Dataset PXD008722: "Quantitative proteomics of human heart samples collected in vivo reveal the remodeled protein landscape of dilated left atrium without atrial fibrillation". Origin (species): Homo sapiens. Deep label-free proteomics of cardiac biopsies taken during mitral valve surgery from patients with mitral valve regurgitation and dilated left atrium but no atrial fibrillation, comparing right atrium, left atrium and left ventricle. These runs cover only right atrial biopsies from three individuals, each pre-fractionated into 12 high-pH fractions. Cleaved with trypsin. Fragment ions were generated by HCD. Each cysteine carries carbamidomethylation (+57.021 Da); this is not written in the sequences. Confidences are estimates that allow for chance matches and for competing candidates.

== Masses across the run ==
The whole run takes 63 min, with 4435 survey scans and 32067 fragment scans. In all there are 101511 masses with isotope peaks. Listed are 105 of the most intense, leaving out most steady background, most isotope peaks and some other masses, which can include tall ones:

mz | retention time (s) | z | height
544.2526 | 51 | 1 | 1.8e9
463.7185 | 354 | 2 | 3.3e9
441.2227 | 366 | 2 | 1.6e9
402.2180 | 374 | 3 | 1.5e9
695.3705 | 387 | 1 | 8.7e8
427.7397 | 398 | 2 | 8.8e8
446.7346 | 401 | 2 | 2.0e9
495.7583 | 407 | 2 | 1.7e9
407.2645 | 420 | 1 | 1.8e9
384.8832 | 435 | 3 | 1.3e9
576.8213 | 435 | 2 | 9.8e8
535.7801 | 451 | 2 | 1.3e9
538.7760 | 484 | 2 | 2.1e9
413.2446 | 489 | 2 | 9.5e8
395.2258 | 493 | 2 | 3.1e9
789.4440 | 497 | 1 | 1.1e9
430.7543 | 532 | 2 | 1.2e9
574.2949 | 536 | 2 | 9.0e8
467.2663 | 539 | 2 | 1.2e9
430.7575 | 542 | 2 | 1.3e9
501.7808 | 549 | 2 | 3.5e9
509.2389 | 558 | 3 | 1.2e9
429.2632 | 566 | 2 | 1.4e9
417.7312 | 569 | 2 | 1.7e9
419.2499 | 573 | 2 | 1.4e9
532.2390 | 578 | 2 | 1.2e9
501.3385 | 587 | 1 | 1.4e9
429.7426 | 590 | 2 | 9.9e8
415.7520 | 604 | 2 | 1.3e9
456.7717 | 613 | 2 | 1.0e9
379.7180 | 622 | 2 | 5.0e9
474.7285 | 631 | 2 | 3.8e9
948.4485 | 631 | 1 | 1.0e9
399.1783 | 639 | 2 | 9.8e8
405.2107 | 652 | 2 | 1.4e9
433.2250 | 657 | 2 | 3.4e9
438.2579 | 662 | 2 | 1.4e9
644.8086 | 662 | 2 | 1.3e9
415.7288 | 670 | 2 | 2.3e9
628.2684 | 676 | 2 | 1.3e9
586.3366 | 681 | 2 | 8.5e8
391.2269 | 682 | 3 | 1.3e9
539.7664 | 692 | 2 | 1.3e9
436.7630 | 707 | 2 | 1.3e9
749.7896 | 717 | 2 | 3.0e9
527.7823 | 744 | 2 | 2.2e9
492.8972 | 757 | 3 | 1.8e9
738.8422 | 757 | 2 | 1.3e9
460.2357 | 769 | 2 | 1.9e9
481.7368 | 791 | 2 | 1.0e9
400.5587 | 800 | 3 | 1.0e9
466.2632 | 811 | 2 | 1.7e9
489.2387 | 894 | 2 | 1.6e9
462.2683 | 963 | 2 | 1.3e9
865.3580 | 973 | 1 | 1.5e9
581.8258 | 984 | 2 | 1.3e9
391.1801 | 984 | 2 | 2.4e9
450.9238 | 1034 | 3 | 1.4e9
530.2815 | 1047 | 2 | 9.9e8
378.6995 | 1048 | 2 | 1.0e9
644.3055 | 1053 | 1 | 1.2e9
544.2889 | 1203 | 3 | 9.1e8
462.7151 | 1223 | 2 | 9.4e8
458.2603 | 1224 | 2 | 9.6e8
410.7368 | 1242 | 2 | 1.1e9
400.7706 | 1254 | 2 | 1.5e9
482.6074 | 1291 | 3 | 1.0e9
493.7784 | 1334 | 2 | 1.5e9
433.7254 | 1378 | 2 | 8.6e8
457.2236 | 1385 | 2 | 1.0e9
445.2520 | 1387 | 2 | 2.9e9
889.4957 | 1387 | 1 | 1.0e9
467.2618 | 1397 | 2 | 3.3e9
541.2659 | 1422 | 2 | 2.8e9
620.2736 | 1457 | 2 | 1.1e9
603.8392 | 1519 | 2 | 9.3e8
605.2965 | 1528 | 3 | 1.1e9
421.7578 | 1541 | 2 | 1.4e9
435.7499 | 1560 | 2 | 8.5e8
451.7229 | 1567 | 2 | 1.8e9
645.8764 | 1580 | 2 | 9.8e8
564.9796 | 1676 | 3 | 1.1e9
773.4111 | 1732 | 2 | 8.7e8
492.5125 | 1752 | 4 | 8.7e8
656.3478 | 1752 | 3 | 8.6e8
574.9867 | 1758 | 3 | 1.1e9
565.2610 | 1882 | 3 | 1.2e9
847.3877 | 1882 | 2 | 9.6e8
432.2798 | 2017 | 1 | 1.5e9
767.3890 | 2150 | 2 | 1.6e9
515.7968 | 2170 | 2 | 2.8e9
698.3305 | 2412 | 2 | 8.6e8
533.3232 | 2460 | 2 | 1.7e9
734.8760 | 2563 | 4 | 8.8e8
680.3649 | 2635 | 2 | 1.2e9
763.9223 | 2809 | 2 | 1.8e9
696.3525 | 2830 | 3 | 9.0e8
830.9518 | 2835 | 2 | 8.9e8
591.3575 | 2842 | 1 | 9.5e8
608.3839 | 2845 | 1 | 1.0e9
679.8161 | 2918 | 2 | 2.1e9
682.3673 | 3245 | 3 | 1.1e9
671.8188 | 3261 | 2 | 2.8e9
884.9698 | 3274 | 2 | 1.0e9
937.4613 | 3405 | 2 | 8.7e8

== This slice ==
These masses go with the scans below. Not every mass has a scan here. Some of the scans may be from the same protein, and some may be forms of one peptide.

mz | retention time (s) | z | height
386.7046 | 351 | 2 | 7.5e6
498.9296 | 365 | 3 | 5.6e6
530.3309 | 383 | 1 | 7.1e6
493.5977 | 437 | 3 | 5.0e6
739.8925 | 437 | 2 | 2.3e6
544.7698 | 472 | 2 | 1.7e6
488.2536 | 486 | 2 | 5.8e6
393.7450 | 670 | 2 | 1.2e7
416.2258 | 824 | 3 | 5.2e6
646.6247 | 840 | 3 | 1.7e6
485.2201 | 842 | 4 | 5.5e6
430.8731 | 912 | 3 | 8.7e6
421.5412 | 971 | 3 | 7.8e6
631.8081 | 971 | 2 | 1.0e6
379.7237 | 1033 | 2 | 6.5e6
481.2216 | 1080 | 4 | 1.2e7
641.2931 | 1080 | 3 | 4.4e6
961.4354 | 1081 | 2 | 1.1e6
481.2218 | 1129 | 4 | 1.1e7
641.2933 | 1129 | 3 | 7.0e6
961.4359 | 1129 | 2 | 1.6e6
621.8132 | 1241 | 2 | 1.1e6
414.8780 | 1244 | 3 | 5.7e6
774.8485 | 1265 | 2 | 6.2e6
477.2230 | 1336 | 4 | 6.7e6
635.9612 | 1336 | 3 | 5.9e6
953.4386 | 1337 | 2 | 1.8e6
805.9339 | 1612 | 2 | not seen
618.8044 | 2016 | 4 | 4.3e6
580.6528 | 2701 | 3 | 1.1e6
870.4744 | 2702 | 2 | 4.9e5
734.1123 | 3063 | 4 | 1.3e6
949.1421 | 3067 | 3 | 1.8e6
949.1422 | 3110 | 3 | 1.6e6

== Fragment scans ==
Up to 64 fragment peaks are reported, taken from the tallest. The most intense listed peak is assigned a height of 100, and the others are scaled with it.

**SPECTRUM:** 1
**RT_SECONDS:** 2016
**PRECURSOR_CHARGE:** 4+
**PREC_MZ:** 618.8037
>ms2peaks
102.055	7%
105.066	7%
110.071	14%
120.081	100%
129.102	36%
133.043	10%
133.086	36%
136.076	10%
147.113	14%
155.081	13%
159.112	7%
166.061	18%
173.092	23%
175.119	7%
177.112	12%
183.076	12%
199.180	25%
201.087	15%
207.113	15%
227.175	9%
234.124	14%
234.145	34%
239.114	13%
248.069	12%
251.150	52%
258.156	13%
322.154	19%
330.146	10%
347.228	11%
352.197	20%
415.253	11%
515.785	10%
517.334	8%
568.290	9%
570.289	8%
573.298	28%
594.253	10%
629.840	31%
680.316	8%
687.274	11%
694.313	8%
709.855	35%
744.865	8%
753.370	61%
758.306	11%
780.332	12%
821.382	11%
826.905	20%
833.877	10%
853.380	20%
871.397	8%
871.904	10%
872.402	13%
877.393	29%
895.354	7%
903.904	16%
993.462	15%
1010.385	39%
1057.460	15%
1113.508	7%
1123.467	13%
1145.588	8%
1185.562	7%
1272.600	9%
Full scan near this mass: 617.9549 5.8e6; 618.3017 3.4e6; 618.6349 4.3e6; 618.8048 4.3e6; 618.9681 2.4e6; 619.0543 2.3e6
Fragment matches: none
Candidate peptides: unidentified

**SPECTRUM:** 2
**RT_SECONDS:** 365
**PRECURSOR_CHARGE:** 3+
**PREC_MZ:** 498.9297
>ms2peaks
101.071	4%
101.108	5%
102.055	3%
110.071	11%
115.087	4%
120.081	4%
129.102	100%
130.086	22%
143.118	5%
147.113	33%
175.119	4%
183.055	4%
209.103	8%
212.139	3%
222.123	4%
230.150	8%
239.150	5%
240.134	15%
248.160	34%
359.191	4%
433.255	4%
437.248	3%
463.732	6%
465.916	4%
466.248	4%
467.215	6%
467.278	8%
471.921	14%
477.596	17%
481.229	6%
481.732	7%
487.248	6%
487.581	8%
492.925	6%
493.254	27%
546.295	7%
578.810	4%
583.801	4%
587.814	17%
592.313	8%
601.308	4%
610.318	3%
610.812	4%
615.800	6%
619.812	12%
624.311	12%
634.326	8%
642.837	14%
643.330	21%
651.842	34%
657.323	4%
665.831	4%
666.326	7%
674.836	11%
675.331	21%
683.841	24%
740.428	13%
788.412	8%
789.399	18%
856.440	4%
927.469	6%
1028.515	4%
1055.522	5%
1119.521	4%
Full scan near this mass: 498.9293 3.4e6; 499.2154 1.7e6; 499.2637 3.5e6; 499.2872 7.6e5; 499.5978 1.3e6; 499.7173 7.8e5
Fragment matches: 101.071 [imm. Q] | 101.108 [a1] | 102.055 [imm. E] | 120.081 [b2-18^2] | 129.102 [y1-18] | 130.086 [y1-17] | 147.113 [y1] | 230.150 [y2-18] | 239.150 [b2-18] | 240.134 [b2-17] | 248.160 [y2] | 359.191 [y3-18] | 477.596 [parent-64^3] | 492.925 [parent-18^3] | 493.254 [parent-17^3] | 546.295 [y9^2] | 587.814 [y10-64^2] | 610.812 [y10-18^2] | 615.800 [b10-17^2] | 619.812 [y10^2] | 624.311 [b10^2] | 651.842 [y11-64^2] | 665.831 [b11-18^2] | 666.326 [b11-17^2] | 674.836 [b11^2] | 675.331 [y11-17^2] | 683.841 [y11^2] | 788.412 [y7]
Candidate peptides:
#1 KQM(ox)FRPGKEETK [99%]
Source protein: Synaptopodin 2-like protein (SYNPO2L, Q9H987)

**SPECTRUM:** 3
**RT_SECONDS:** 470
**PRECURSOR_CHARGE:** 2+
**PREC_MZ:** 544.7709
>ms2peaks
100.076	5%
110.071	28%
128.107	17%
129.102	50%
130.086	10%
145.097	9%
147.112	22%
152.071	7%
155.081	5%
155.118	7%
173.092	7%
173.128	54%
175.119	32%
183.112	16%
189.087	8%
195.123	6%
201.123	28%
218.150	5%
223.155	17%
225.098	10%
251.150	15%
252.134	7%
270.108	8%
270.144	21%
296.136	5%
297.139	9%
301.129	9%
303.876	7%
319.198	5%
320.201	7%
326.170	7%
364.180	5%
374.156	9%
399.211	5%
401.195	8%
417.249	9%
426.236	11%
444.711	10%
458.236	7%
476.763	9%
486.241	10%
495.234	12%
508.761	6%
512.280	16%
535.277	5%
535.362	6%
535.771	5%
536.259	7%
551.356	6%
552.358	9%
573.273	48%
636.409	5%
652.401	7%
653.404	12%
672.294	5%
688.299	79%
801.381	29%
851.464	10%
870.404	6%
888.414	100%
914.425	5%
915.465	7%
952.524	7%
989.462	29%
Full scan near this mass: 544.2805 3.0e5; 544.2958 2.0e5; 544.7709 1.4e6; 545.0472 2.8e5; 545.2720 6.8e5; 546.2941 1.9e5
Fragment matches: 110.071 [imm. H] | 173.128 [a2] | 175.119 [y1] | 183.112 [b2-18] | 189.087 [internal TS] | 201.123 [b2] | 225.098 [internal SH] | 270.144 [b3-18] | 399.211 [y3] | 401.195 [y7^2] | 444.711 [y8^2] | 486.241 [y4] | 495.234 [y9^2] | 536.259 [parent-17^2] | 573.273 [y5] | 688.299 [y6] | 801.381 [y7] | 870.404 [y8-18] | 888.414 [y8] | 914.425 [b9] | 989.462 [y9]
Candidate peptides:
#1 VTSLDSSSHR [99%]
Source protein: Ryanodine receptor 2 (RYR2, Q92736)

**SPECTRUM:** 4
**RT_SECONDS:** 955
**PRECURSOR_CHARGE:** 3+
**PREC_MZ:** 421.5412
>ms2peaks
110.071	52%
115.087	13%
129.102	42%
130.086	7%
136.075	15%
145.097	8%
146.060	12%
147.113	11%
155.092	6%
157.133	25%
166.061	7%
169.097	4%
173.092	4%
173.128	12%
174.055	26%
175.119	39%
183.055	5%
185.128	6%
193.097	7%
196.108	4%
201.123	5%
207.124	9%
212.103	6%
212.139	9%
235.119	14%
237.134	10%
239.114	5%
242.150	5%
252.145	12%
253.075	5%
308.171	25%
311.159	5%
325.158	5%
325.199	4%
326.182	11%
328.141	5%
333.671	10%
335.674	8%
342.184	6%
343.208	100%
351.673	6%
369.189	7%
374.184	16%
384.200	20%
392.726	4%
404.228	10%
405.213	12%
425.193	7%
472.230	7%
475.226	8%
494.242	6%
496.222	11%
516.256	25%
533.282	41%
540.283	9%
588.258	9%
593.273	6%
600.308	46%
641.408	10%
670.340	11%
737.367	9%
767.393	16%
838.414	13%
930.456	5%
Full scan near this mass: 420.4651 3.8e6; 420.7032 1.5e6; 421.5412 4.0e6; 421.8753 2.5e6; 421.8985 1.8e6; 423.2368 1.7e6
Fragment matches: 110.071 [imm. H] | 136.075 [imm. Y] | 169.097 [internal PA] | 175.119 [y1] | 207.124 [internal PH-28] | 212.139 [b2-64] | 235.119 [internal PH] | 325.199 [y3-18] | 326.182 [y3-17] | 328.141 [internal HW(kyn)] | 335.674 [y5^2] | 343.208 [y3] | 384.200 [y6^2] | 425.193 [internal PHW(kyn)] | 494.242 [y8^2] | 496.222 [b4] | 516.256 [y4-17] | 533.282 [y4] | 588.258 [internal YPHW(kyn)] | 593.273 [b5] | 670.340 [y5] | 767.393 [y6] | 930.456 [y7]
Candidate peptides:
#1 M(ox)KGYPHW(kyn)PAR [90%]
Source protein: Hepatoma-derived growth factor (HDGF, P51858) (or a close relative)

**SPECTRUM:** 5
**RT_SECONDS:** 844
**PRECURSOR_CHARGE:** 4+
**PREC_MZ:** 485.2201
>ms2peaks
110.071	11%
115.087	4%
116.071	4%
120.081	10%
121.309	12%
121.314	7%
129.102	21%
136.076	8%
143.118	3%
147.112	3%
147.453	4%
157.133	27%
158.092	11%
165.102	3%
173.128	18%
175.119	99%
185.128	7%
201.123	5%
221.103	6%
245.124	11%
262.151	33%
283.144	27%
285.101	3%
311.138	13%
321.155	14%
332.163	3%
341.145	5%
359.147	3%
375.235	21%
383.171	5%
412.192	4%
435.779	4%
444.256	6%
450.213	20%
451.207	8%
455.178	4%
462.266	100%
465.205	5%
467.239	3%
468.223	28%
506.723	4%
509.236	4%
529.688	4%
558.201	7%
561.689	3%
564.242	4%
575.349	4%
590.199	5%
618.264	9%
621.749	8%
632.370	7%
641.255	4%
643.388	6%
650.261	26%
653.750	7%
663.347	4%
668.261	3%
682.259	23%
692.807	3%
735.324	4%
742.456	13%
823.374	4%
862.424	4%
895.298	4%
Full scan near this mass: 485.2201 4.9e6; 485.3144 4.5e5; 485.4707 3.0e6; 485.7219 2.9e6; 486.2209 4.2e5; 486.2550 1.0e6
Fragment matches: 110.071 [imm. H] | 157.133 [a2] | 158.092 [y1-17] | 173.128 [internal IS-28] | 175.119 [y1] | 185.128 [b2] | 201.123 [internal IS] | 245.124 [y2-17] | 262.151 [y2] | 285.101 [internal M(ox)H] | 332.163 [b3] | 375.235 [y3] | 444.256 [y4-18] | 451.207 [b4-18] | 455.178 [b12^3] | 462.266 [y4] | 465.205 [b8^2] | 575.349 [y5] | 632.370 [y6] | 653.750 [b11^2] | 682.259 [b12^2] | 735.324 [b6] | 862.424 [y8]
Candidate peptides:
#1 AIM(ox)HHEGHM(ox)DDGISLSR [99%]
Source protein: Ryanodine receptor 2 (RYR2, Q92736)

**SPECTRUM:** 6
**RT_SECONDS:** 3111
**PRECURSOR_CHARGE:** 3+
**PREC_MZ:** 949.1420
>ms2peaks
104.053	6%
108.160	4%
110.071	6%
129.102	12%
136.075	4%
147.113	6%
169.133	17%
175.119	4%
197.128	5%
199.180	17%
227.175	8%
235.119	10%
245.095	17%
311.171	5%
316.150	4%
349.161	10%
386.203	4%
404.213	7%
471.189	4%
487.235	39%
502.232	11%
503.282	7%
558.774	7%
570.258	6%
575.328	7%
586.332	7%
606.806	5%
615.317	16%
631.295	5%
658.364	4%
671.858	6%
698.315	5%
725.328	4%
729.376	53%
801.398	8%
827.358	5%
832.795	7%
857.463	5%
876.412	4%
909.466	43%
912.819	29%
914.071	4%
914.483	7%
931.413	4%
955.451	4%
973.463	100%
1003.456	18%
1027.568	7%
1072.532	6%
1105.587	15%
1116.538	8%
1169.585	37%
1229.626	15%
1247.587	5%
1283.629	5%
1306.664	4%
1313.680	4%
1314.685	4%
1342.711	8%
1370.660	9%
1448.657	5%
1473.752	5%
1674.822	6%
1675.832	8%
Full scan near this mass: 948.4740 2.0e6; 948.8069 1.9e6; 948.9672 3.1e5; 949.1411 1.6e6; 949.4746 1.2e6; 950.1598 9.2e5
Fragment matches: 104.053 [imm. M] | 110.071 [imm. H] | 129.102 [y1-18] | 147.113 [y1] | 169.133 [internal PV-28] | 197.128 [internal PV] | 199.180 [a2] | 227.175 [b2] | 235.119 [internal PH] | 245.095 [internal PM(ox)] | 311.171 [internal NPV] | 316.150 [internal LSD] | 349.161 [internal PHN] | 386.203 [y3-18] | 404.213 [y3] | 471.189 [internal PM(ox)PE] | 487.235 [y8^2] | 503.282 [y4] | 570.258 [internal PM(ox)PEV] | 575.328 [b5] | 606.806 [b12-17^2] | 615.317 [b12^2] | 631.295 [internal PHNPNA] | 671.858 [b13^2] | 698.315 [internal PM(ox)PEVQ] | 729.376 [y6] | 857.463 [b8] | 876.412 [y7] | 909.466 [y8-64] | 914.483 [b9] | 955.451 [y8-18] | 973.463 [y8] | 1027.568 [b10] | 1072.532 [y9] | 1105.587 [y10-64] | 1169.585 [y10] | 1229.626 [b12] | 1283.629 [y11] | 1306.664 [y12-64] | 1342.711 [b13] | 1370.660 [y12] | 1473.752 [b14] | 1674.822 [b16] | 1675.832 [b16 M+1]
Candidate peptides:
#1 LIPHNPNAGLSDLMSNPVPM(ox)PEVQEK at M+2 [99%]
Source protein: Ryanodine receptor 2 (RYR2, Q92736)

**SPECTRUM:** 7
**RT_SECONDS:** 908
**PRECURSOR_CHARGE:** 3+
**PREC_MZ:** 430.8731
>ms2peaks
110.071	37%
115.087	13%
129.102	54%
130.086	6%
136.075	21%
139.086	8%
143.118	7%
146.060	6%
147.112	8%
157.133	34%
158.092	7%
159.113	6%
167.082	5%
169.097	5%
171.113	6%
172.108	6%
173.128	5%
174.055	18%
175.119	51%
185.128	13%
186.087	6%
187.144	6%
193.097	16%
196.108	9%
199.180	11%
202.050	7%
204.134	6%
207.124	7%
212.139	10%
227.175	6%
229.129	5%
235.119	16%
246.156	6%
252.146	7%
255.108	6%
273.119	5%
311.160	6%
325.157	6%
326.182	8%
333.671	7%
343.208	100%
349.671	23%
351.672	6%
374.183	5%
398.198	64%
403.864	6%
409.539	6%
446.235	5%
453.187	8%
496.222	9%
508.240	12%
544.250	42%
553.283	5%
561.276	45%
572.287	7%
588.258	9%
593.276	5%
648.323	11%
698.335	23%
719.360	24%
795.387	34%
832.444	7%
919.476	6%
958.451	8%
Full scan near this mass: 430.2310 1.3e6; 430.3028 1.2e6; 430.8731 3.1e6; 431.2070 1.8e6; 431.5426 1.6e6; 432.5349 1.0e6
Relative to scan 4, this peptide measures about 28.00 Da heavier. The peaks in common include that scan's b4, b5, y1 and y3. Shifted by that mass, divided by the ion's charge: that scan's y4 to 561.276, y5 to 698.335, y5^2 to 349.671, y6 to 795.387, y6^2 to 398.198.
Fragment matches: 110.071 [imm. H] | 136.075 [imm. Y] | 158.092 [y1-17] | 167.082 [b3^2] | 169.097 [internal PA] | 172.108 [y3^2] | 175.119 [y1] | 207.124 [internal PH-28] | 212.139 [b2-64] | 229.129 [y2-17] | 235.119 [internal PH] | 246.156 [y2] | 326.182 [y3-17] | 343.208 [y3] | 349.671 [y5^2] | 398.198 [y6^2] | 409.539 [parent-64^3] | 453.187 [internal PHW(diox)] | 496.222 [b4] | 508.240 [y8^2] | 544.250 [y4-17] | 561.276 [y4] | 572.287 [y9^2] | 593.276 [b5] | 698.335 [y5] | 795.387 [y6] | 958.451 [y7]
Candidate peptides:
#1 M(ox)KGYPHW(diox)PAR [90%]
Source protein: Hepatoma-derived growth factor (HDGF, P51858) (or a close relative)

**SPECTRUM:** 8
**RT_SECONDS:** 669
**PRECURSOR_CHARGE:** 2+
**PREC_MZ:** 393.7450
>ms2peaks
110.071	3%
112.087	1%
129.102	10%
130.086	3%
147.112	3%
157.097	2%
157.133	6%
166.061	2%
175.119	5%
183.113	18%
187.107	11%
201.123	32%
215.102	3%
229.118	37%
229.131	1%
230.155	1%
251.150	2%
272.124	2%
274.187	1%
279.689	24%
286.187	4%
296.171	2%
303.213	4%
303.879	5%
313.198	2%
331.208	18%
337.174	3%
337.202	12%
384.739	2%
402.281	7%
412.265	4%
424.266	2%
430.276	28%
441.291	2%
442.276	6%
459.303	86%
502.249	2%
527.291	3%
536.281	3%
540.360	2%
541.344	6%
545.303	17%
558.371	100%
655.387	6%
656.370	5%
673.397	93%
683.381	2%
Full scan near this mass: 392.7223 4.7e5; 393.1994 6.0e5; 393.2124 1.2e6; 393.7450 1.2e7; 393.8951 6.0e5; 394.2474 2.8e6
Fragment matches: 112.087 [imm. R-17] | 129.102 [y1-18] | 130.086 [y1-17] | 147.112 [y1] | 157.097 [internal VG] | 187.107 [internal DV-28] | 201.123 [a2] | 215.102 [internal DV] | 229.118 [b2] | 230.155 [y4^2] | 272.124 [internal DVG] | 279.689 [y5^2] | 286.187 [y2-17] | 303.213 [y2] | 313.198 [internal GVR] | 337.202 [y6^2] | 384.739 [parent-18^2] | 402.281 [y3] | 412.265 [internal VGVR] | 441.291 [y4-18] | 442.276 [y4-17] | 459.303 [y4] | 541.344 [y5-17] | 558.371 [y5] | 655.387 [y6-18] | 656.370 [y6-17] | 673.397 [y6]
Candidate peptides:
#1 LDVGVRK [99%]
Source protein: Ryanodine receptor 2 (RYR2, Q92736)

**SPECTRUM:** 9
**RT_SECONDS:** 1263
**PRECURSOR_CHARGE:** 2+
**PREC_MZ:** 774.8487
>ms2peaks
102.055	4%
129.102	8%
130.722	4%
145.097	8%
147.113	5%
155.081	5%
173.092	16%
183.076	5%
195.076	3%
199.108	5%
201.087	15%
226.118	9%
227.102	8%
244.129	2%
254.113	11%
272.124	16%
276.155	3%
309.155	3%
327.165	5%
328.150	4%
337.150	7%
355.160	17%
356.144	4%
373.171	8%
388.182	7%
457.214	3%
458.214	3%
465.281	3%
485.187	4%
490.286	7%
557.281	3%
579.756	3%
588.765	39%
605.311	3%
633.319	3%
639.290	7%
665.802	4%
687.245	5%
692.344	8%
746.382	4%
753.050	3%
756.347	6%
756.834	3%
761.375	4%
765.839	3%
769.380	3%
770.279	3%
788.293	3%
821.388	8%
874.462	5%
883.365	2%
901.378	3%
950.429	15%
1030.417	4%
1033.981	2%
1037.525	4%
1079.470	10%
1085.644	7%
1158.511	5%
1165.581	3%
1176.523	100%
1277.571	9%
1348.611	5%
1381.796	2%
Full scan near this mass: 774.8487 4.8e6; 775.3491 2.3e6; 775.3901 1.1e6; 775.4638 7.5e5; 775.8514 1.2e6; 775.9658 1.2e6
Fragment matches: 102.055 [a1] | 129.102 [y1-18] | 147.113 [y1] | 173.092 [a2] | 183.076 [b2-18] | 199.108 [internal TP] | 201.087 [b2] | 227.102 [internal PE] | 244.129 [a3] | 254.113 [b3-18] | 272.124 [b3] | 276.155 [y2] | 328.150 [internal TPE] | 355.160 [b4-18] | 356.144 [internal PEE] | 373.171 [b4] | 485.187 [internal PEEE] | 490.286 [y4] | 579.756 [y10-18^2] | 588.765 [y10^2] | 605.311 [y5] | 639.290 [y11^2] | 665.802 [y12-18^2] | 687.245 [internal PEEESD] | 692.344 [y6] | 765.839 [parent-18^2] | 821.388 [y7] | 950.429 [y8] | 1079.470 [y9] | 1158.511 [y10-18] | 1176.523 [y10] | 1277.571 [y11] | 1348.611 [y12]
Candidate peptides:
#1 EAATPEEESDTLEK [99%]
Source protein: Ryanodine receptor 2 (RYR2, Q92736)

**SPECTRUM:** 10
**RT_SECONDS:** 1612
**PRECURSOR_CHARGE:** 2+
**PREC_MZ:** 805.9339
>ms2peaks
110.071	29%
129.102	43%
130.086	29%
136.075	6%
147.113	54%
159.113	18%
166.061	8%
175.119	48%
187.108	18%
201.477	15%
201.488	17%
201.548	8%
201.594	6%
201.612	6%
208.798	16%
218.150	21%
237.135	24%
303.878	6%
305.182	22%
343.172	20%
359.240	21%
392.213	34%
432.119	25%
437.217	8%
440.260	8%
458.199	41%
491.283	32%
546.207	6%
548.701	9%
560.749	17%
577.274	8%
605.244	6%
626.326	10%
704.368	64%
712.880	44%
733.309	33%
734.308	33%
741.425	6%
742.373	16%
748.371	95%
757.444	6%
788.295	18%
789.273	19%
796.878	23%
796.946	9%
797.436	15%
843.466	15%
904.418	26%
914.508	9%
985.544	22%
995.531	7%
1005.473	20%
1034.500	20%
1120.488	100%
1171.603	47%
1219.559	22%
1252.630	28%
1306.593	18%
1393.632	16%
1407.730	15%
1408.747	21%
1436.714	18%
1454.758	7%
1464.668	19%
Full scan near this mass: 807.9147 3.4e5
Fragment matches: 159.113 [a2] | 175.119 [y1] | 187.108 [b2] | 343.172 [internal RGE] | 359.240 [y3] | 440.260 [b4] | 626.326 [b6] | 704.368 [y14-17^2] | 712.880 [y14^2] | 843.466 [y8] | 914.508 [y9] | 985.544 [y10] | 995.531 [b11] | 1171.603 [y12] | 1252.630 [b13] | 1407.730 [y14-17]
Candidate peptides:
#1 SVPRGEAAGAVQELAR [99%]
Source protein: ProSAAS (PCSK1N, Q9UHG2)

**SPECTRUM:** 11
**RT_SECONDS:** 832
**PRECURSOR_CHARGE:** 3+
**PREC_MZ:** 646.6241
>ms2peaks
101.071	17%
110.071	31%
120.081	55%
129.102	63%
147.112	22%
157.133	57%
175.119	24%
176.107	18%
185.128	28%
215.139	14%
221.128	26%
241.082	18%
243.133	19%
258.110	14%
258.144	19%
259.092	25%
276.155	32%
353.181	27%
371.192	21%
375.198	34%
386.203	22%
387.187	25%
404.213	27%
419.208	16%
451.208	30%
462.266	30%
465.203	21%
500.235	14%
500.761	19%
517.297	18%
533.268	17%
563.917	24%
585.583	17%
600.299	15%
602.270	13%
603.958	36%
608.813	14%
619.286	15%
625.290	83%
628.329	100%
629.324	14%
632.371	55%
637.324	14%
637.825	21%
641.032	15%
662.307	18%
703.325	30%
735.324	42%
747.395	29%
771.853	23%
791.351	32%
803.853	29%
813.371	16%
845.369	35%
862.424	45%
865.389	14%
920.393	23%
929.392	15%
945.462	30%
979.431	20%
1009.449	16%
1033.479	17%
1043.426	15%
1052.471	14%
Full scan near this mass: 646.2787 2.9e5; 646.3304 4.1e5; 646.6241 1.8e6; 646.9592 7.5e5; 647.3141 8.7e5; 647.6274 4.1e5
The same neutral mass as scan 5, in a different charge state and at about the same time. Shared peaks include that scan's b2, b6, b8^2, y1, y4, y6 and y8.
Fragment matches: 110.071 [imm. H] | 157.133 [a2] | 175.119 [y1] | 185.128 [b2] | 258.144 [internal GIS] | 451.208 [b4-18] | 462.266 [y4] | 465.203 [b8^2] | 602.270 [y11^2] | 625.290 [parent-64^3] | 632.371 [y6] | 735.324 [b6] | 747.395 [y7] | 771.853 [y14-64^2] | 803.853 [y14^2] | 862.424 [y8] | 929.392 [b8] | 945.462 [y9-64] | 1009.449 [y9]
Candidate peptides:
#1 AIM(ox)HHEGHM(ox)DDGISLSR [99%]
Source protein: Ryanodine receptor 2 (RYR2, Q92736)

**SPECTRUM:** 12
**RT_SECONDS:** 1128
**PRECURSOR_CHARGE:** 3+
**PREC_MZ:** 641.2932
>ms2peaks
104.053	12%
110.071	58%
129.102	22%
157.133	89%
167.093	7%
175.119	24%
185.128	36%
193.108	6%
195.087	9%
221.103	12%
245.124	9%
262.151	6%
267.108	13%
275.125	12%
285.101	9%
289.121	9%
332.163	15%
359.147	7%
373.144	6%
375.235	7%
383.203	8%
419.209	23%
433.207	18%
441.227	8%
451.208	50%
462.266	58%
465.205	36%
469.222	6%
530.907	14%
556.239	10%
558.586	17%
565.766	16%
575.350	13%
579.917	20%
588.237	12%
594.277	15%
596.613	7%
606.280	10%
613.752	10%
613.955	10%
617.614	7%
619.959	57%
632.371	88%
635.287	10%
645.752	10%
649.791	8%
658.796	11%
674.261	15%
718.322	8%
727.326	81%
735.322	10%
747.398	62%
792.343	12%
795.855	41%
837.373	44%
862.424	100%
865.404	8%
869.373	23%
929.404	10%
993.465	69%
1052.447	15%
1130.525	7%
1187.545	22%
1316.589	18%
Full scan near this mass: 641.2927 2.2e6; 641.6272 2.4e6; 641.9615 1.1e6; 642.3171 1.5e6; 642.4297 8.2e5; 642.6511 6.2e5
Relative to scan 11, the neutral mass is about 15.99 Da lighter. The peaks in common include that scan's b6, b8, b8^2, y1, y4, y6, y7 and y8. Shifted by that mass, divided by the ion's charge: scan 11's y9 to 993.465, y11^2 to 594.277, y14^2 to 795.855.
Fragment matches: 104.053 [imm. M] | 110.071 [imm. H] | 157.133 [a2] | 167.093 [internal GH-28] | 175.119 [y1] | 185.128 [b2] | 195.087 [internal GH] | 245.124 [y2-17] | 262.151 [y2] | 267.108 [internal HE] | 275.125 [internal HH] | 285.101 [internal M(ox)H] | 332.163 [b3] | 375.235 [y3] | 441.227 [a4] | 451.208 [b4-18] | 462.266 [y4] | 465.205 [b8^2] | 469.222 [b4] | 530.907 [y14^3] | 565.766 [y10^2] | 575.350 [y5] | 579.917 [y15^3] | 588.237 [b10^2] | 594.277 [y11^2] | 606.280 [b5] | 617.614 [y16^3] | 619.959 [parent-64^3] | 632.371 [y6] | 635.287 [parent-18^3] | 645.752 [b11^2] | 649.791 [y12-18^2] | 658.796 [y12^2] | 674.261 [b12^2] | 718.322 [y13-18^2] | 727.326 [y13^2] | 735.322 [b6] | 747.398 [y7] | 792.343 [b7] | 795.855 [y14^2] | 837.373 [y15-64^2] | 862.424 [y8] | 865.404 [b8-64] | 869.373 [y15^2] | 929.404 [b8] | 993.465 [y9] | 1130.525 [y10] | 1187.545 [y11] | 1316.589 [y12]
Candidate peptides:
#1 AIM(ox)HHEGHMDDGISLSR [99%]
Source protein: Ryanodine receptor 2 (RYR2, Q92736)

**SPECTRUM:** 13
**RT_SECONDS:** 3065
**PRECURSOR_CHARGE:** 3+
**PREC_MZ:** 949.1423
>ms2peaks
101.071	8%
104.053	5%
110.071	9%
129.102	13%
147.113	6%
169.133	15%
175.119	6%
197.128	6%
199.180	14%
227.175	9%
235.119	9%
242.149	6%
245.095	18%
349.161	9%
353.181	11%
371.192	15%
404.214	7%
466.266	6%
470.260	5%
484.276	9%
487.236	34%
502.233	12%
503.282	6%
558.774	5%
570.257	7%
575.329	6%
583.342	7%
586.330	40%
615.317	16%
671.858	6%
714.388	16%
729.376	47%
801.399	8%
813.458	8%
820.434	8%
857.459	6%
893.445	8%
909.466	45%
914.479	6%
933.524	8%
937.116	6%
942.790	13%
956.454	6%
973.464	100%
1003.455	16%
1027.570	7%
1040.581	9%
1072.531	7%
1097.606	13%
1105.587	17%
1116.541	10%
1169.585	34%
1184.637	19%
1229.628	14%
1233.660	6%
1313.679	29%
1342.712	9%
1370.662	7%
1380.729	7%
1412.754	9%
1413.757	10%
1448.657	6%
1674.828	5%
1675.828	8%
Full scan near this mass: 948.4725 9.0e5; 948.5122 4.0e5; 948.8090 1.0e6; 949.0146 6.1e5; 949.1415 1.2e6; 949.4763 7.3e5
Fragment matches: 101.071 [imm. Q] | 104.053 [imm. M] | 110.071 [imm. H] | 129.102 [y1-18] | 147.113 [y1] | 169.133 [internal PV-28] | 197.128 [internal PV] | 199.180 [a2] | 227.175 [b2] | 235.119 [internal PH] | 242.149 [internal AGL] | 245.095 [internal PM(ox)] | 349.161 [internal PHN] | 404.214 [y3] | 487.236 [y8^2] | 503.282 [y4] | 570.257 [internal PM(ox)PEV] | 575.329 [b5] | 615.317 [b12^2] | 671.858 [b13^2] | 729.376 [y6] | 857.459 [b8] | 909.466 [y8-64] | 914.479 [b9] | 942.790 [parent-17^3] | 973.464 [y8] | 1027.570 [b10] | 1072.531 [y9] | 1105.587 [y10-64] | 1169.585 [y10] | 1229.628 [b12] | 1342.712 [b13] | 1370.662 [y12] | 1674.828 [b16] | 1675.828 [b16 M+1]
Candidate peptides:
#1 LIPHNPNAGLSDLMSNPVPM(ox)PEVQEK at M+2 [95%]
#2 LIPHNPNAGLSDLMSNPVP(ox)MPEVQEK at M+2 [5%]
Source protein: Ryanodine receptor 2 (RYR2, Q92736)

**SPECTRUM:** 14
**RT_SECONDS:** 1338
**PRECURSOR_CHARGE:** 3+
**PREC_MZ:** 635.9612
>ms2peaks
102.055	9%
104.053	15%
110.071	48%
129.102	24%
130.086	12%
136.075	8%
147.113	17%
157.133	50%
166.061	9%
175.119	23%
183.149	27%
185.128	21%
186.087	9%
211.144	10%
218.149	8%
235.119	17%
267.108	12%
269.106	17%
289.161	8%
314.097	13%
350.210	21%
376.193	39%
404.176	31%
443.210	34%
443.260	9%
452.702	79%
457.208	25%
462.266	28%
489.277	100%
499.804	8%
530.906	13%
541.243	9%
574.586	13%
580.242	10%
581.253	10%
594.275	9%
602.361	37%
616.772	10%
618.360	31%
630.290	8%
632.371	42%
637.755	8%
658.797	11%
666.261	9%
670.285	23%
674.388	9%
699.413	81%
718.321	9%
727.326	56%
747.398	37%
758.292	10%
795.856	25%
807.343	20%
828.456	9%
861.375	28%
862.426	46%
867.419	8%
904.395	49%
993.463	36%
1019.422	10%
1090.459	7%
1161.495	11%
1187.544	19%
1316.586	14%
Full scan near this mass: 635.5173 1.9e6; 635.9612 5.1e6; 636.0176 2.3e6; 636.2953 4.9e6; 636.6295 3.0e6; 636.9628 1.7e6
Against scan 12, the neutral mass is about 16.00 Da lighter. The peaks in common include scan 12's y9, y11, y11^2, y12, y12^2, y13^2, y14^2 and y14^3. Shifted by that mass, divided by the ion's charge: that scan's b8^2 to 457.208, b10^2 to 580.242, b11^2 to 637.755, b12^2 to 666.261, y15^2 to 861.375.
Fragment matches: 102.055 [imm. E] | 104.053 [imm. M] | 110.071 [imm. H] | 157.133 [a2] | 175.119 [y1] | 185.128 [b2] | 457.208 [b8^2] | 462.266 [y4] | 530.906 [y14^3] | 574.586 [y15^3] | 580.242 [b10^2] | 594.275 [y11^2] | 630.290 [parent-17^3] | 632.371 [y6] | 637.755 [b11^2] | 658.797 [y12^2] | 666.261 [b12^2] | 718.321 [y13-18^2] | 727.326 [y13^2] | 747.398 [y7] | 795.856 [y14^2] | 861.375 [y15^2] | 862.426 [y8] | 993.463 [y9] | 1187.544 [y11] | 1316.586 [y12]
Candidate peptides:
#1 AIMHHEGHMDDGISLSR [99%]
Source protein: Ryanodine receptor 2 (RYR2, Q92736)

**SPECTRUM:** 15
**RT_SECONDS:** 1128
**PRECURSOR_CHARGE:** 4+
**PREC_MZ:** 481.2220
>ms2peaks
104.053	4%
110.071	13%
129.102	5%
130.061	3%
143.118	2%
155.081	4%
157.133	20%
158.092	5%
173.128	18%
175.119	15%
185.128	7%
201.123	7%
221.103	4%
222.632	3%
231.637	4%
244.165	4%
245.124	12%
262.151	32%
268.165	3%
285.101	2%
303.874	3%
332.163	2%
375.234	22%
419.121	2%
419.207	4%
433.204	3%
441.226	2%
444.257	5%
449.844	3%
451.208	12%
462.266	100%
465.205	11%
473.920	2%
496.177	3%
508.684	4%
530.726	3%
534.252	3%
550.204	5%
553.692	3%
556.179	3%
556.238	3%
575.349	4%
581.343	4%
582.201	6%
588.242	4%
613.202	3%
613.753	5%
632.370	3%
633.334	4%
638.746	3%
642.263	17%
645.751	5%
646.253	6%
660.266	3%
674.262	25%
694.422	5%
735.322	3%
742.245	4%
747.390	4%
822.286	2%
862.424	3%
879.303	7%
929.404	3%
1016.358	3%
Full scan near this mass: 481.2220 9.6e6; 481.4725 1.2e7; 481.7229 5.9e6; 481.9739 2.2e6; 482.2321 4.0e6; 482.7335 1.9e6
The same neutral mass as scan 12, in a different charge state and at about the same time. Recurring here: scan 12's y1, y2, y3, y4, y5, y6, y7 and y8.
Fragment matches: 104.053 [imm. M] | 110.071 [imm. H] | 157.133 [a2] | 158.092 [y1-17] | 173.128 [internal IS-28] | 175.119 [y1] | 185.128 [b2] | 201.123 [internal IS] | 222.632 [y4-18^2] | 231.637 [y4^2] | 245.124 [y2-17] | 262.151 [y2] | 268.165 [b3-64] | 285.101 [internal M(ox)H] | 332.163 [b3] | 375.234 [y3] | 419.121 [internal MDDG] | 444.257 [y4-18] | 449.844 [b12^3] | 451.208 [b4-18] | 462.266 [y4] | 465.205 [b8^2] | 530.726 [b9^2] | 575.349 [y5] | 588.242 [b10^2] | 632.370 [y6] | 645.751 [b11^2] | 646.253 [b11^2 M+1] | 674.262 [b12^2] | 735.322 [b6] | 747.390 [y7] | 862.424 [y8] | 929.404 [b8]
Candidate peptides:
#1 AIM(ox)HHEGHMDDGISLSR [98%]
Source protein: Ryanodine receptor 2 (RYR2, Q92736)

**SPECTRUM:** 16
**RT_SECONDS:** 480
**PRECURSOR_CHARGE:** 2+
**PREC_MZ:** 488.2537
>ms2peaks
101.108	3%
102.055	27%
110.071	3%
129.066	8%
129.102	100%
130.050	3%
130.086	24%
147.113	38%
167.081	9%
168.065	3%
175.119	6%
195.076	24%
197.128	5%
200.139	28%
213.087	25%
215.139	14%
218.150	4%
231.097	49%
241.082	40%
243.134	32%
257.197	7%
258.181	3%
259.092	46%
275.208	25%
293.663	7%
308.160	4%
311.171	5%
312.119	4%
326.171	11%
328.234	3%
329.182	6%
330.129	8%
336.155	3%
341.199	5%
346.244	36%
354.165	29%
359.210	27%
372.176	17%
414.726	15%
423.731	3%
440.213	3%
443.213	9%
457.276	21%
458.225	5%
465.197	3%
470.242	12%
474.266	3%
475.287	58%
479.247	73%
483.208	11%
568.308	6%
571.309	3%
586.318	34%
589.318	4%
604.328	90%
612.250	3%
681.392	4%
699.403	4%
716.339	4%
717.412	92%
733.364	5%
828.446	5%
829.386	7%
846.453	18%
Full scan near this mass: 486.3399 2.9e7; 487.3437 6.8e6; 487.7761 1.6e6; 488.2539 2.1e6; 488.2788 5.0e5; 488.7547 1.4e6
Fragment matches: 101.108 [imm. K] | 102.055 [a1] | 129.102 [y1-18] | 130.086 [y1-17] | 147.113 [y1] | 200.139 [internal AK] | 215.139 [a2] | 231.097 [internal EE-28] | 241.082 [internal EE-18] | 243.134 [b2] | 259.092 [internal EE] | 293.663 [y5-18^2] | 311.171 [internal EAK-18] | 312.119 [internal EEA-18] | 329.182 [internal EAK] | 330.129 [internal EEA] | 354.165 [b3-18] | 372.176 [b3] | 414.726 [y7-18^2] | 423.731 [y7^2] | 443.213 [internal LEEA] | 457.276 [y4-18] | 458.225 [internal EEAK] | 475.287 [y4] | 479.247 [parent-18^2] | 483.208 [b4-18] | 586.318 [y5-18] | 604.328 [y5] | 716.339 [y6-17] | 733.364 [y6] | 828.446 [y7-18] | 829.386 [b7] | 846.453 [y7]
Candidate peptides:
#1 ELEEAKEK [40%]
#2 ELEEAEKK [30%]
#3 ELEETLNK [25%]
Source protein: Nuclear cap-binding protein subunit 1 (NCBP1, Q09161), if the peptide is right

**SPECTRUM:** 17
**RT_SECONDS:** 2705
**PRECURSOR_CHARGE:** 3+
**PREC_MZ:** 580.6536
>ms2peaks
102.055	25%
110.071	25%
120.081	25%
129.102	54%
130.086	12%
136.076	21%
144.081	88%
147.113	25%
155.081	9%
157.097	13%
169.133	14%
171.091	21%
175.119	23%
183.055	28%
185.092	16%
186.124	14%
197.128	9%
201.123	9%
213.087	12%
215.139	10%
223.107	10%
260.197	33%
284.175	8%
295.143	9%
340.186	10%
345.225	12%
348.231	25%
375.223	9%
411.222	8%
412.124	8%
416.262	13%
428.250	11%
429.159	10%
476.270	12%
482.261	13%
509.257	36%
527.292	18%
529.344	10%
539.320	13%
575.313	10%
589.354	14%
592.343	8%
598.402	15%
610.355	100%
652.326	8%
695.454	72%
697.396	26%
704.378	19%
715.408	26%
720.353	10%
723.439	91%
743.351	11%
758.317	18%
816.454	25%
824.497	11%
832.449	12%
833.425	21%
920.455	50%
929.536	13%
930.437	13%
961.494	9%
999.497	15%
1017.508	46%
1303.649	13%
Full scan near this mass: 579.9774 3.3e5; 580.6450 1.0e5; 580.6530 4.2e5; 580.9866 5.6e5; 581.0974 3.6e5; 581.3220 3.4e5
Fragment matches: 102.055 [imm. E] | 129.102 [y1-18] | 130.086 [y1-17] | 147.113 [y1] | 260.197 [y2] | 340.186 [internal PLE] | 375.223 [y3] | 411.222 [internal PLEA] | 429.159 [internal PSED] | 476.270 [y4] | 482.261 [internal PLEAA] | 509.257 [y9^2] | 539.320 [b5] | 589.354 [y5] | 592.343 [b6-18] | 610.355 [b6] | 704.378 [y6] | 723.439 [b7] | 833.425 [y7] | 920.455 [y8] | 999.497 [y9-18] | 1017.508 [y9]
Candidate peptides:
#1 KPLEAALPSEDLTDLK [99%]
Source protein: Ryanodine receptor 2 (RYR2, Q92736)

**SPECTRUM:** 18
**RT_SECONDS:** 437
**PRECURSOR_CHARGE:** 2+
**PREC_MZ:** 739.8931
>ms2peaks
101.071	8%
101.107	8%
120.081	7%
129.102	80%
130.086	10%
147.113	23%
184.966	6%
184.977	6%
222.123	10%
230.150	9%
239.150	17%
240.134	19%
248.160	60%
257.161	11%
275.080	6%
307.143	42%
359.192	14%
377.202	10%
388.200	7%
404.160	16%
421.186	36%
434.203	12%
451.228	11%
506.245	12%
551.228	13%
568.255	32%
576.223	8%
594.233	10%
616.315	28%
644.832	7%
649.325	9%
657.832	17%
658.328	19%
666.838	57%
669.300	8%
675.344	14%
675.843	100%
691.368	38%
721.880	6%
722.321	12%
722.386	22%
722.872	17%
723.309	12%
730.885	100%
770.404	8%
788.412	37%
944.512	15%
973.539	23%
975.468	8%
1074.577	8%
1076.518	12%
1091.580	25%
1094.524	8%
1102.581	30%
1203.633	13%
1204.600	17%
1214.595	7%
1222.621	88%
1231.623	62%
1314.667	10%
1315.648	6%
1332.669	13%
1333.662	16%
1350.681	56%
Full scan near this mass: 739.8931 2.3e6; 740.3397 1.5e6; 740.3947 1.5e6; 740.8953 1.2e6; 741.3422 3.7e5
Against scan 2, this peptide measures about 16.00 Da lighter. The peaks in common include scan 2's y1 and y2. Shifted by that mass, divided by the ion's charge: scan 2's b10^2 to 616.315, b11^2 to 666.838, y11^2 to 675.843.
Fragment matches: 101.071 [imm. Q] | 101.107 [a1] | 120.081 [imm. F] | 129.102 [y1-18] | 130.086 [y1-17] | 147.113 [y1] | 230.150 [y2-18] | 239.150 [b2-18] | 240.134 [b2-17] | 248.160 [y2] | 257.161 [b2] | 359.192 [y3-18] | 377.202 [y3] | 388.200 [b3] | 506.245 [y4] | 616.315 [b10^2] | 657.832 [b11-18^2] | 658.328 [b11-17^2] | 666.838 [b11^2] | 675.843 [y11^2] | 691.368 [b5] | 730.885 [parent-18^2] | 770.404 [b6-18] | 944.512 [y8] | 973.539 [b8] | 1074.577 [a9] | 1091.580 [y9] | 1102.581 [b9] | 1203.633 [a10] | 1214.595 [b10-17] | 1222.621 [y10] | 1231.623 [b10] | 1314.667 [b11-18] | 1315.648 [b11-17] | 1332.669 [b11] | 1333.662 [y11-17] | 1350.681 [y11]
Candidate peptides:
#1 KQMFRPGKEETK [99%]
Source protein: Synaptopodin 2-like protein (SYNPO2L, Q9H987)

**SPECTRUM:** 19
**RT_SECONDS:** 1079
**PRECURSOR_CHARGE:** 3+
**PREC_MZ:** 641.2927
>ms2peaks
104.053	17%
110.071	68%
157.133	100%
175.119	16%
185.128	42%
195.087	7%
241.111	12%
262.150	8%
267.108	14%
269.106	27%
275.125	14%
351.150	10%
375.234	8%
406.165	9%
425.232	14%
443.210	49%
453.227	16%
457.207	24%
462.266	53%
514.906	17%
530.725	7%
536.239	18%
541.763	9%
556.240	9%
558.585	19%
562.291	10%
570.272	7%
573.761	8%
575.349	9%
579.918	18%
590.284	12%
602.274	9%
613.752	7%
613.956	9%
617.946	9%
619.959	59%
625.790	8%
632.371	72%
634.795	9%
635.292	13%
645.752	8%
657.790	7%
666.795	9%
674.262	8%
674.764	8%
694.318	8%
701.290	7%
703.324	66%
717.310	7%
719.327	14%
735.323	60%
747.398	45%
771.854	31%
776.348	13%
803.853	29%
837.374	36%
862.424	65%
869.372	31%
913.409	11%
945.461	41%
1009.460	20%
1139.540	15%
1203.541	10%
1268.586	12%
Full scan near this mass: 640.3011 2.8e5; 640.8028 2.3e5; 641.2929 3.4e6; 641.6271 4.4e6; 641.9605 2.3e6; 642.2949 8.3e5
The same precursor as scan 12. A modification may sit on another residue here, which would move the fragments between the two sites. Shared peaks include scan 12's y3, y4, y5, y6, y7, y8, y15^2 and y15^3.
Fragment matches: 104.053 [imm. M] | 110.071 [imm. H] | 157.133 [a2] | 175.119 [y1] | 185.128 [b2] | 195.087 [internal GH] | 241.111 [internal MH-28] | 262.150 [y2] | 267.108 [internal HE] | 269.106 [internal MH] | 275.125 [internal HH] | 375.234 [y3] | 406.165 [internal MHH] | 425.232 [a4] | 453.227 [b4] | 457.207 [b8^2] | 462.266 [y4] | 530.725 [b9^2] | 536.239 [y14^3] | 541.763 [y10-64^2] | 562.291 [a5] | 570.272 [y11-64^2] | 573.761 [y10^2] | 575.349 [y5] | 579.918 [y15^3] | 590.284 [b5] | 602.274 [y11^2] | 619.959 [parent-64^3] | 632.371 [y6] | 634.795 [y12-64^2] | 635.292 [parent-18^3] | 645.752 [b11^2] | 657.790 [y12-18^2] | 666.795 [y12^2] | 674.262 [b12^2] | 674.764 [b12^2 M+1] | 703.324 [y13-64^2] | 719.327 [b6] | 735.323 [y13^2] | 747.398 [y7] | 771.854 [y14-64^2] | 776.348 [b7] | 803.853 [y14^2] | 837.374 [y15-64^2] | 862.424 [y8] | 869.372 [y15^2] | 913.409 [b8] | 945.461 [y9-64] | 1009.460 [y9] | 1139.540 [y11-64] | 1203.541 [y11] | 1268.586 [y12-64]
Candidate peptides:
#1 AIMHHEGHM(ox)DDGISLSR [99%]
Source protein: Ryanodine receptor 2 (RYR2, Q92736)

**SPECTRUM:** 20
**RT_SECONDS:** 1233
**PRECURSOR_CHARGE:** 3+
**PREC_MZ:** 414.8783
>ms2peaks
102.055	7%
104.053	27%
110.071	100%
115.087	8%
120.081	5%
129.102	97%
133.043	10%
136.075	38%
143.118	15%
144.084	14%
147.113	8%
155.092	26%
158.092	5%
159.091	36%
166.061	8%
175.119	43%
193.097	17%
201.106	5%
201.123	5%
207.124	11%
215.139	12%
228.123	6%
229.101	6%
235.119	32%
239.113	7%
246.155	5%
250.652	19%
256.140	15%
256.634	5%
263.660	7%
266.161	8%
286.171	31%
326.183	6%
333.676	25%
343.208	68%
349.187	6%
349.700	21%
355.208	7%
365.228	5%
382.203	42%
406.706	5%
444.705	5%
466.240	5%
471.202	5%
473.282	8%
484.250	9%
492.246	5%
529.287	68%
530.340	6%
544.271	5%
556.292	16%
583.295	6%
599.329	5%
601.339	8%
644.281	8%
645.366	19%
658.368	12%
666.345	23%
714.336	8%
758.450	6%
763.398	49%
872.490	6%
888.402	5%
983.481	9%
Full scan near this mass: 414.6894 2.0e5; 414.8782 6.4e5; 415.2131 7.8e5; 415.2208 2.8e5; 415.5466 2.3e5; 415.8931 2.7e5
Against scan 7, the neutral mass is about 47.98 Da lighter. Shared peaks include scan 7's y1, y2 and y3.
Fragment matches: 104.053 [imm. M] | 110.071 [imm. H] | 136.075 [imm. Y] | 158.092 [y1-17] | 159.091 [imm. W] | 175.119 [y1] | 207.124 [internal PH-28] | 235.119 [internal PH] | 246.155 [y2] | 256.634 [y4-17^2] | 326.183 [y3-17] | 333.676 [y5^2] | 343.208 [y3] | 349.187 [internal KGY] | 382.203 [y6^2] | 492.246 [y8^2] | 529.287 [y4] | 556.292 [y9^2] | 666.345 [y5] | 714.336 [b6] | 763.398 [y6] | 983.481 [y8]
Candidate peptides:
#1 MKGYPHWPAR [99%]
Source protein: Hepatoma-derived growth factor (HDGF, P51858) (or a close relative)

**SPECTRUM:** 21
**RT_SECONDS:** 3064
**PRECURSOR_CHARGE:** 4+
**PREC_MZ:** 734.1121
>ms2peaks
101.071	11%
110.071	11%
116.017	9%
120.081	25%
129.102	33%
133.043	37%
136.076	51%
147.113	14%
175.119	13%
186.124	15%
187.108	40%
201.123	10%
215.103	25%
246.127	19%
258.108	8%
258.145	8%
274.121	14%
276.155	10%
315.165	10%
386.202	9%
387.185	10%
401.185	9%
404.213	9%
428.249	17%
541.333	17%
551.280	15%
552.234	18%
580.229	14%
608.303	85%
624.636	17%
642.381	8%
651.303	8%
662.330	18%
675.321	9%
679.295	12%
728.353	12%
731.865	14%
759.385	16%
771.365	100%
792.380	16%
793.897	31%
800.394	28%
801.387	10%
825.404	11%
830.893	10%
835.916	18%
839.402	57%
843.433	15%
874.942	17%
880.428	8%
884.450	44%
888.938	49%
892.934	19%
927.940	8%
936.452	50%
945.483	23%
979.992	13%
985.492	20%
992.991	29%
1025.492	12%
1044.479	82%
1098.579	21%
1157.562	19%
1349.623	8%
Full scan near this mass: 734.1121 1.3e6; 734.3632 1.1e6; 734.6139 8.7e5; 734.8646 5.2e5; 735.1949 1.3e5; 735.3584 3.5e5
Fragment matches: 101.071 [imm. Q] | 110.071 [imm. H] | 120.081 [imm. F] | 129.102 [y1-18] | 133.043 [imm. C(cam)] | 136.076 [imm. Y] | 147.113 [y1] | 186.124 [b2] | 246.127 [internal IC-28] | 258.108 [internal QE] | 258.145 [y2-18] | 274.121 [internal IC] | 276.155 [y2] | 315.165 [b3] | 386.202 [y3-18] | 387.185 [y3-17] | 404.213 [y3] | 428.249 [b4] | 541.333 [b5] | 551.280 [y4] | 580.229 [internal PHGQC] | 608.303 [y5] | 642.381 [b6] | 679.295 [internal PHGQCV] | 759.385 [b14^2] | 771.365 [y6] | 830.893 [b15-17^2] | 839.402 [b15^2] | 880.428 [b16-17^2] | 884.450 [y7] | 888.938 [b16^2] | 945.483 [b17^2] | 985.492 [b9] | 1025.492 [b18^2] | 1044.479 [y8] | 1098.579 [b10] | 1157.562 [y9]
Candidate peptides:
#1 GKEILTDNNIPHGQCVICLYGFQEK [99%]
Source protein: E3 ubiquitin-protein ligase RNF25 (RNF25, Q96BH1)

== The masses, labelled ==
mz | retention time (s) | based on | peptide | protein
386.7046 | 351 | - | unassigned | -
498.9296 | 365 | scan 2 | KQM(ox)FRPGKEETK | SYNPO2L
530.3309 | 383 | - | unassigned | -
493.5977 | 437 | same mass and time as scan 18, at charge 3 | KQMFRPGKEETK | SYNPO2L
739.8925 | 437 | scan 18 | KQMFRPGKEETK | SYNPO2L
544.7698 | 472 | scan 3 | VTSLDSSSHR | RYR2
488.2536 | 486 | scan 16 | ELEEAKEK (only a guess) | NCBP1, if the peptide is right
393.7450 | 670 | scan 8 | LDVGVRK | RYR2
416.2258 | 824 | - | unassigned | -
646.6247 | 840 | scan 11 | AIM(ox)HHEGHM(ox)DDGISLSR | RYR2
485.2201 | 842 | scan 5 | AIM(ox)HHEGHM(ox)DDGISLSR | RYR2
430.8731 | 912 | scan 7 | M(ox)KGYPHW(diox)PAR | HDGF (or a close relative)
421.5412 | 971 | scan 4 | M(ox)KGYPHW(kyn)PAR | HDGF (or a close relative)
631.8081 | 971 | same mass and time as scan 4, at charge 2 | M(ox)KGYPHW(kyn)PAR | HDGF (or a close relative)
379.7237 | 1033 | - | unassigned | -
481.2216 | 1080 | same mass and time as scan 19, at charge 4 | AIMHHEGHM(ox)DDGISLSR | RYR2
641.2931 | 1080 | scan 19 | AIMHHEGHM(ox)DDGISLSR | RYR2
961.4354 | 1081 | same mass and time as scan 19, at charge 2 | AIMHHEGHM(ox)DDGISLSR | RYR2
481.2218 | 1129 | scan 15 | AIM(ox)HHEGHMDDGISLSR | RYR2
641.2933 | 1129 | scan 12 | AIM(ox)HHEGHMDDGISLSR | RYR2
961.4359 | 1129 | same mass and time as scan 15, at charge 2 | AIM(ox)HHEGHMDDGISLSR | RYR2
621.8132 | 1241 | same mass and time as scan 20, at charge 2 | MKGYPHWPAR | HDGF (or a close relative)
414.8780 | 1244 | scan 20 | MKGYPHWPAR | HDGF (or a close relative)
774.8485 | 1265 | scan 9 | EAATPEEESDTLEK | RYR2
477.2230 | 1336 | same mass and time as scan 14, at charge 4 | AIMHHEGHMDDGISLSR | RYR2
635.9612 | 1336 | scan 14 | AIMHHEGHMDDGISLSR | RYR2
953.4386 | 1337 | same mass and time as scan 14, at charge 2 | AIMHHEGHMDDGISLSR | RYR2
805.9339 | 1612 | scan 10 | SVPRGEAAGAVQELAR | PCSK1N
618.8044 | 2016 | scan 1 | unassigned | -
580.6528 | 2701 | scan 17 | KPLEAALPSEDLTDLK | RYR2
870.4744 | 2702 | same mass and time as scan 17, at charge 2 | KPLEAALPSEDLTDLK | RYR2
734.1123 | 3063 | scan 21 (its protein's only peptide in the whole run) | GKEILTDNNIPHGQCVICLYGFQEK | RNF25 (rests on one peptide)
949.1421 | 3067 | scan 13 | LIPHNPNAGLSDLMSNPVPM(ox)PEVQEK at M+2 (site uncertain) | RYR2
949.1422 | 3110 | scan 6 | LIPHNPNAGLSDLMSNPVPM(ox)PEVQEK at M+2 | RYR2

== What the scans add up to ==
- Scans 3, 5, 6, 8, 9, 11, 12, 13, 14, 15, 17 and 19: 6 peptides of Ryanodine receptor 2 (RYR2, Q92736). These scans cover residues 338-344, 391-407, 1853-1866, 4352-4367, 4393-4418 and 4544-4553 of its 4967 residues.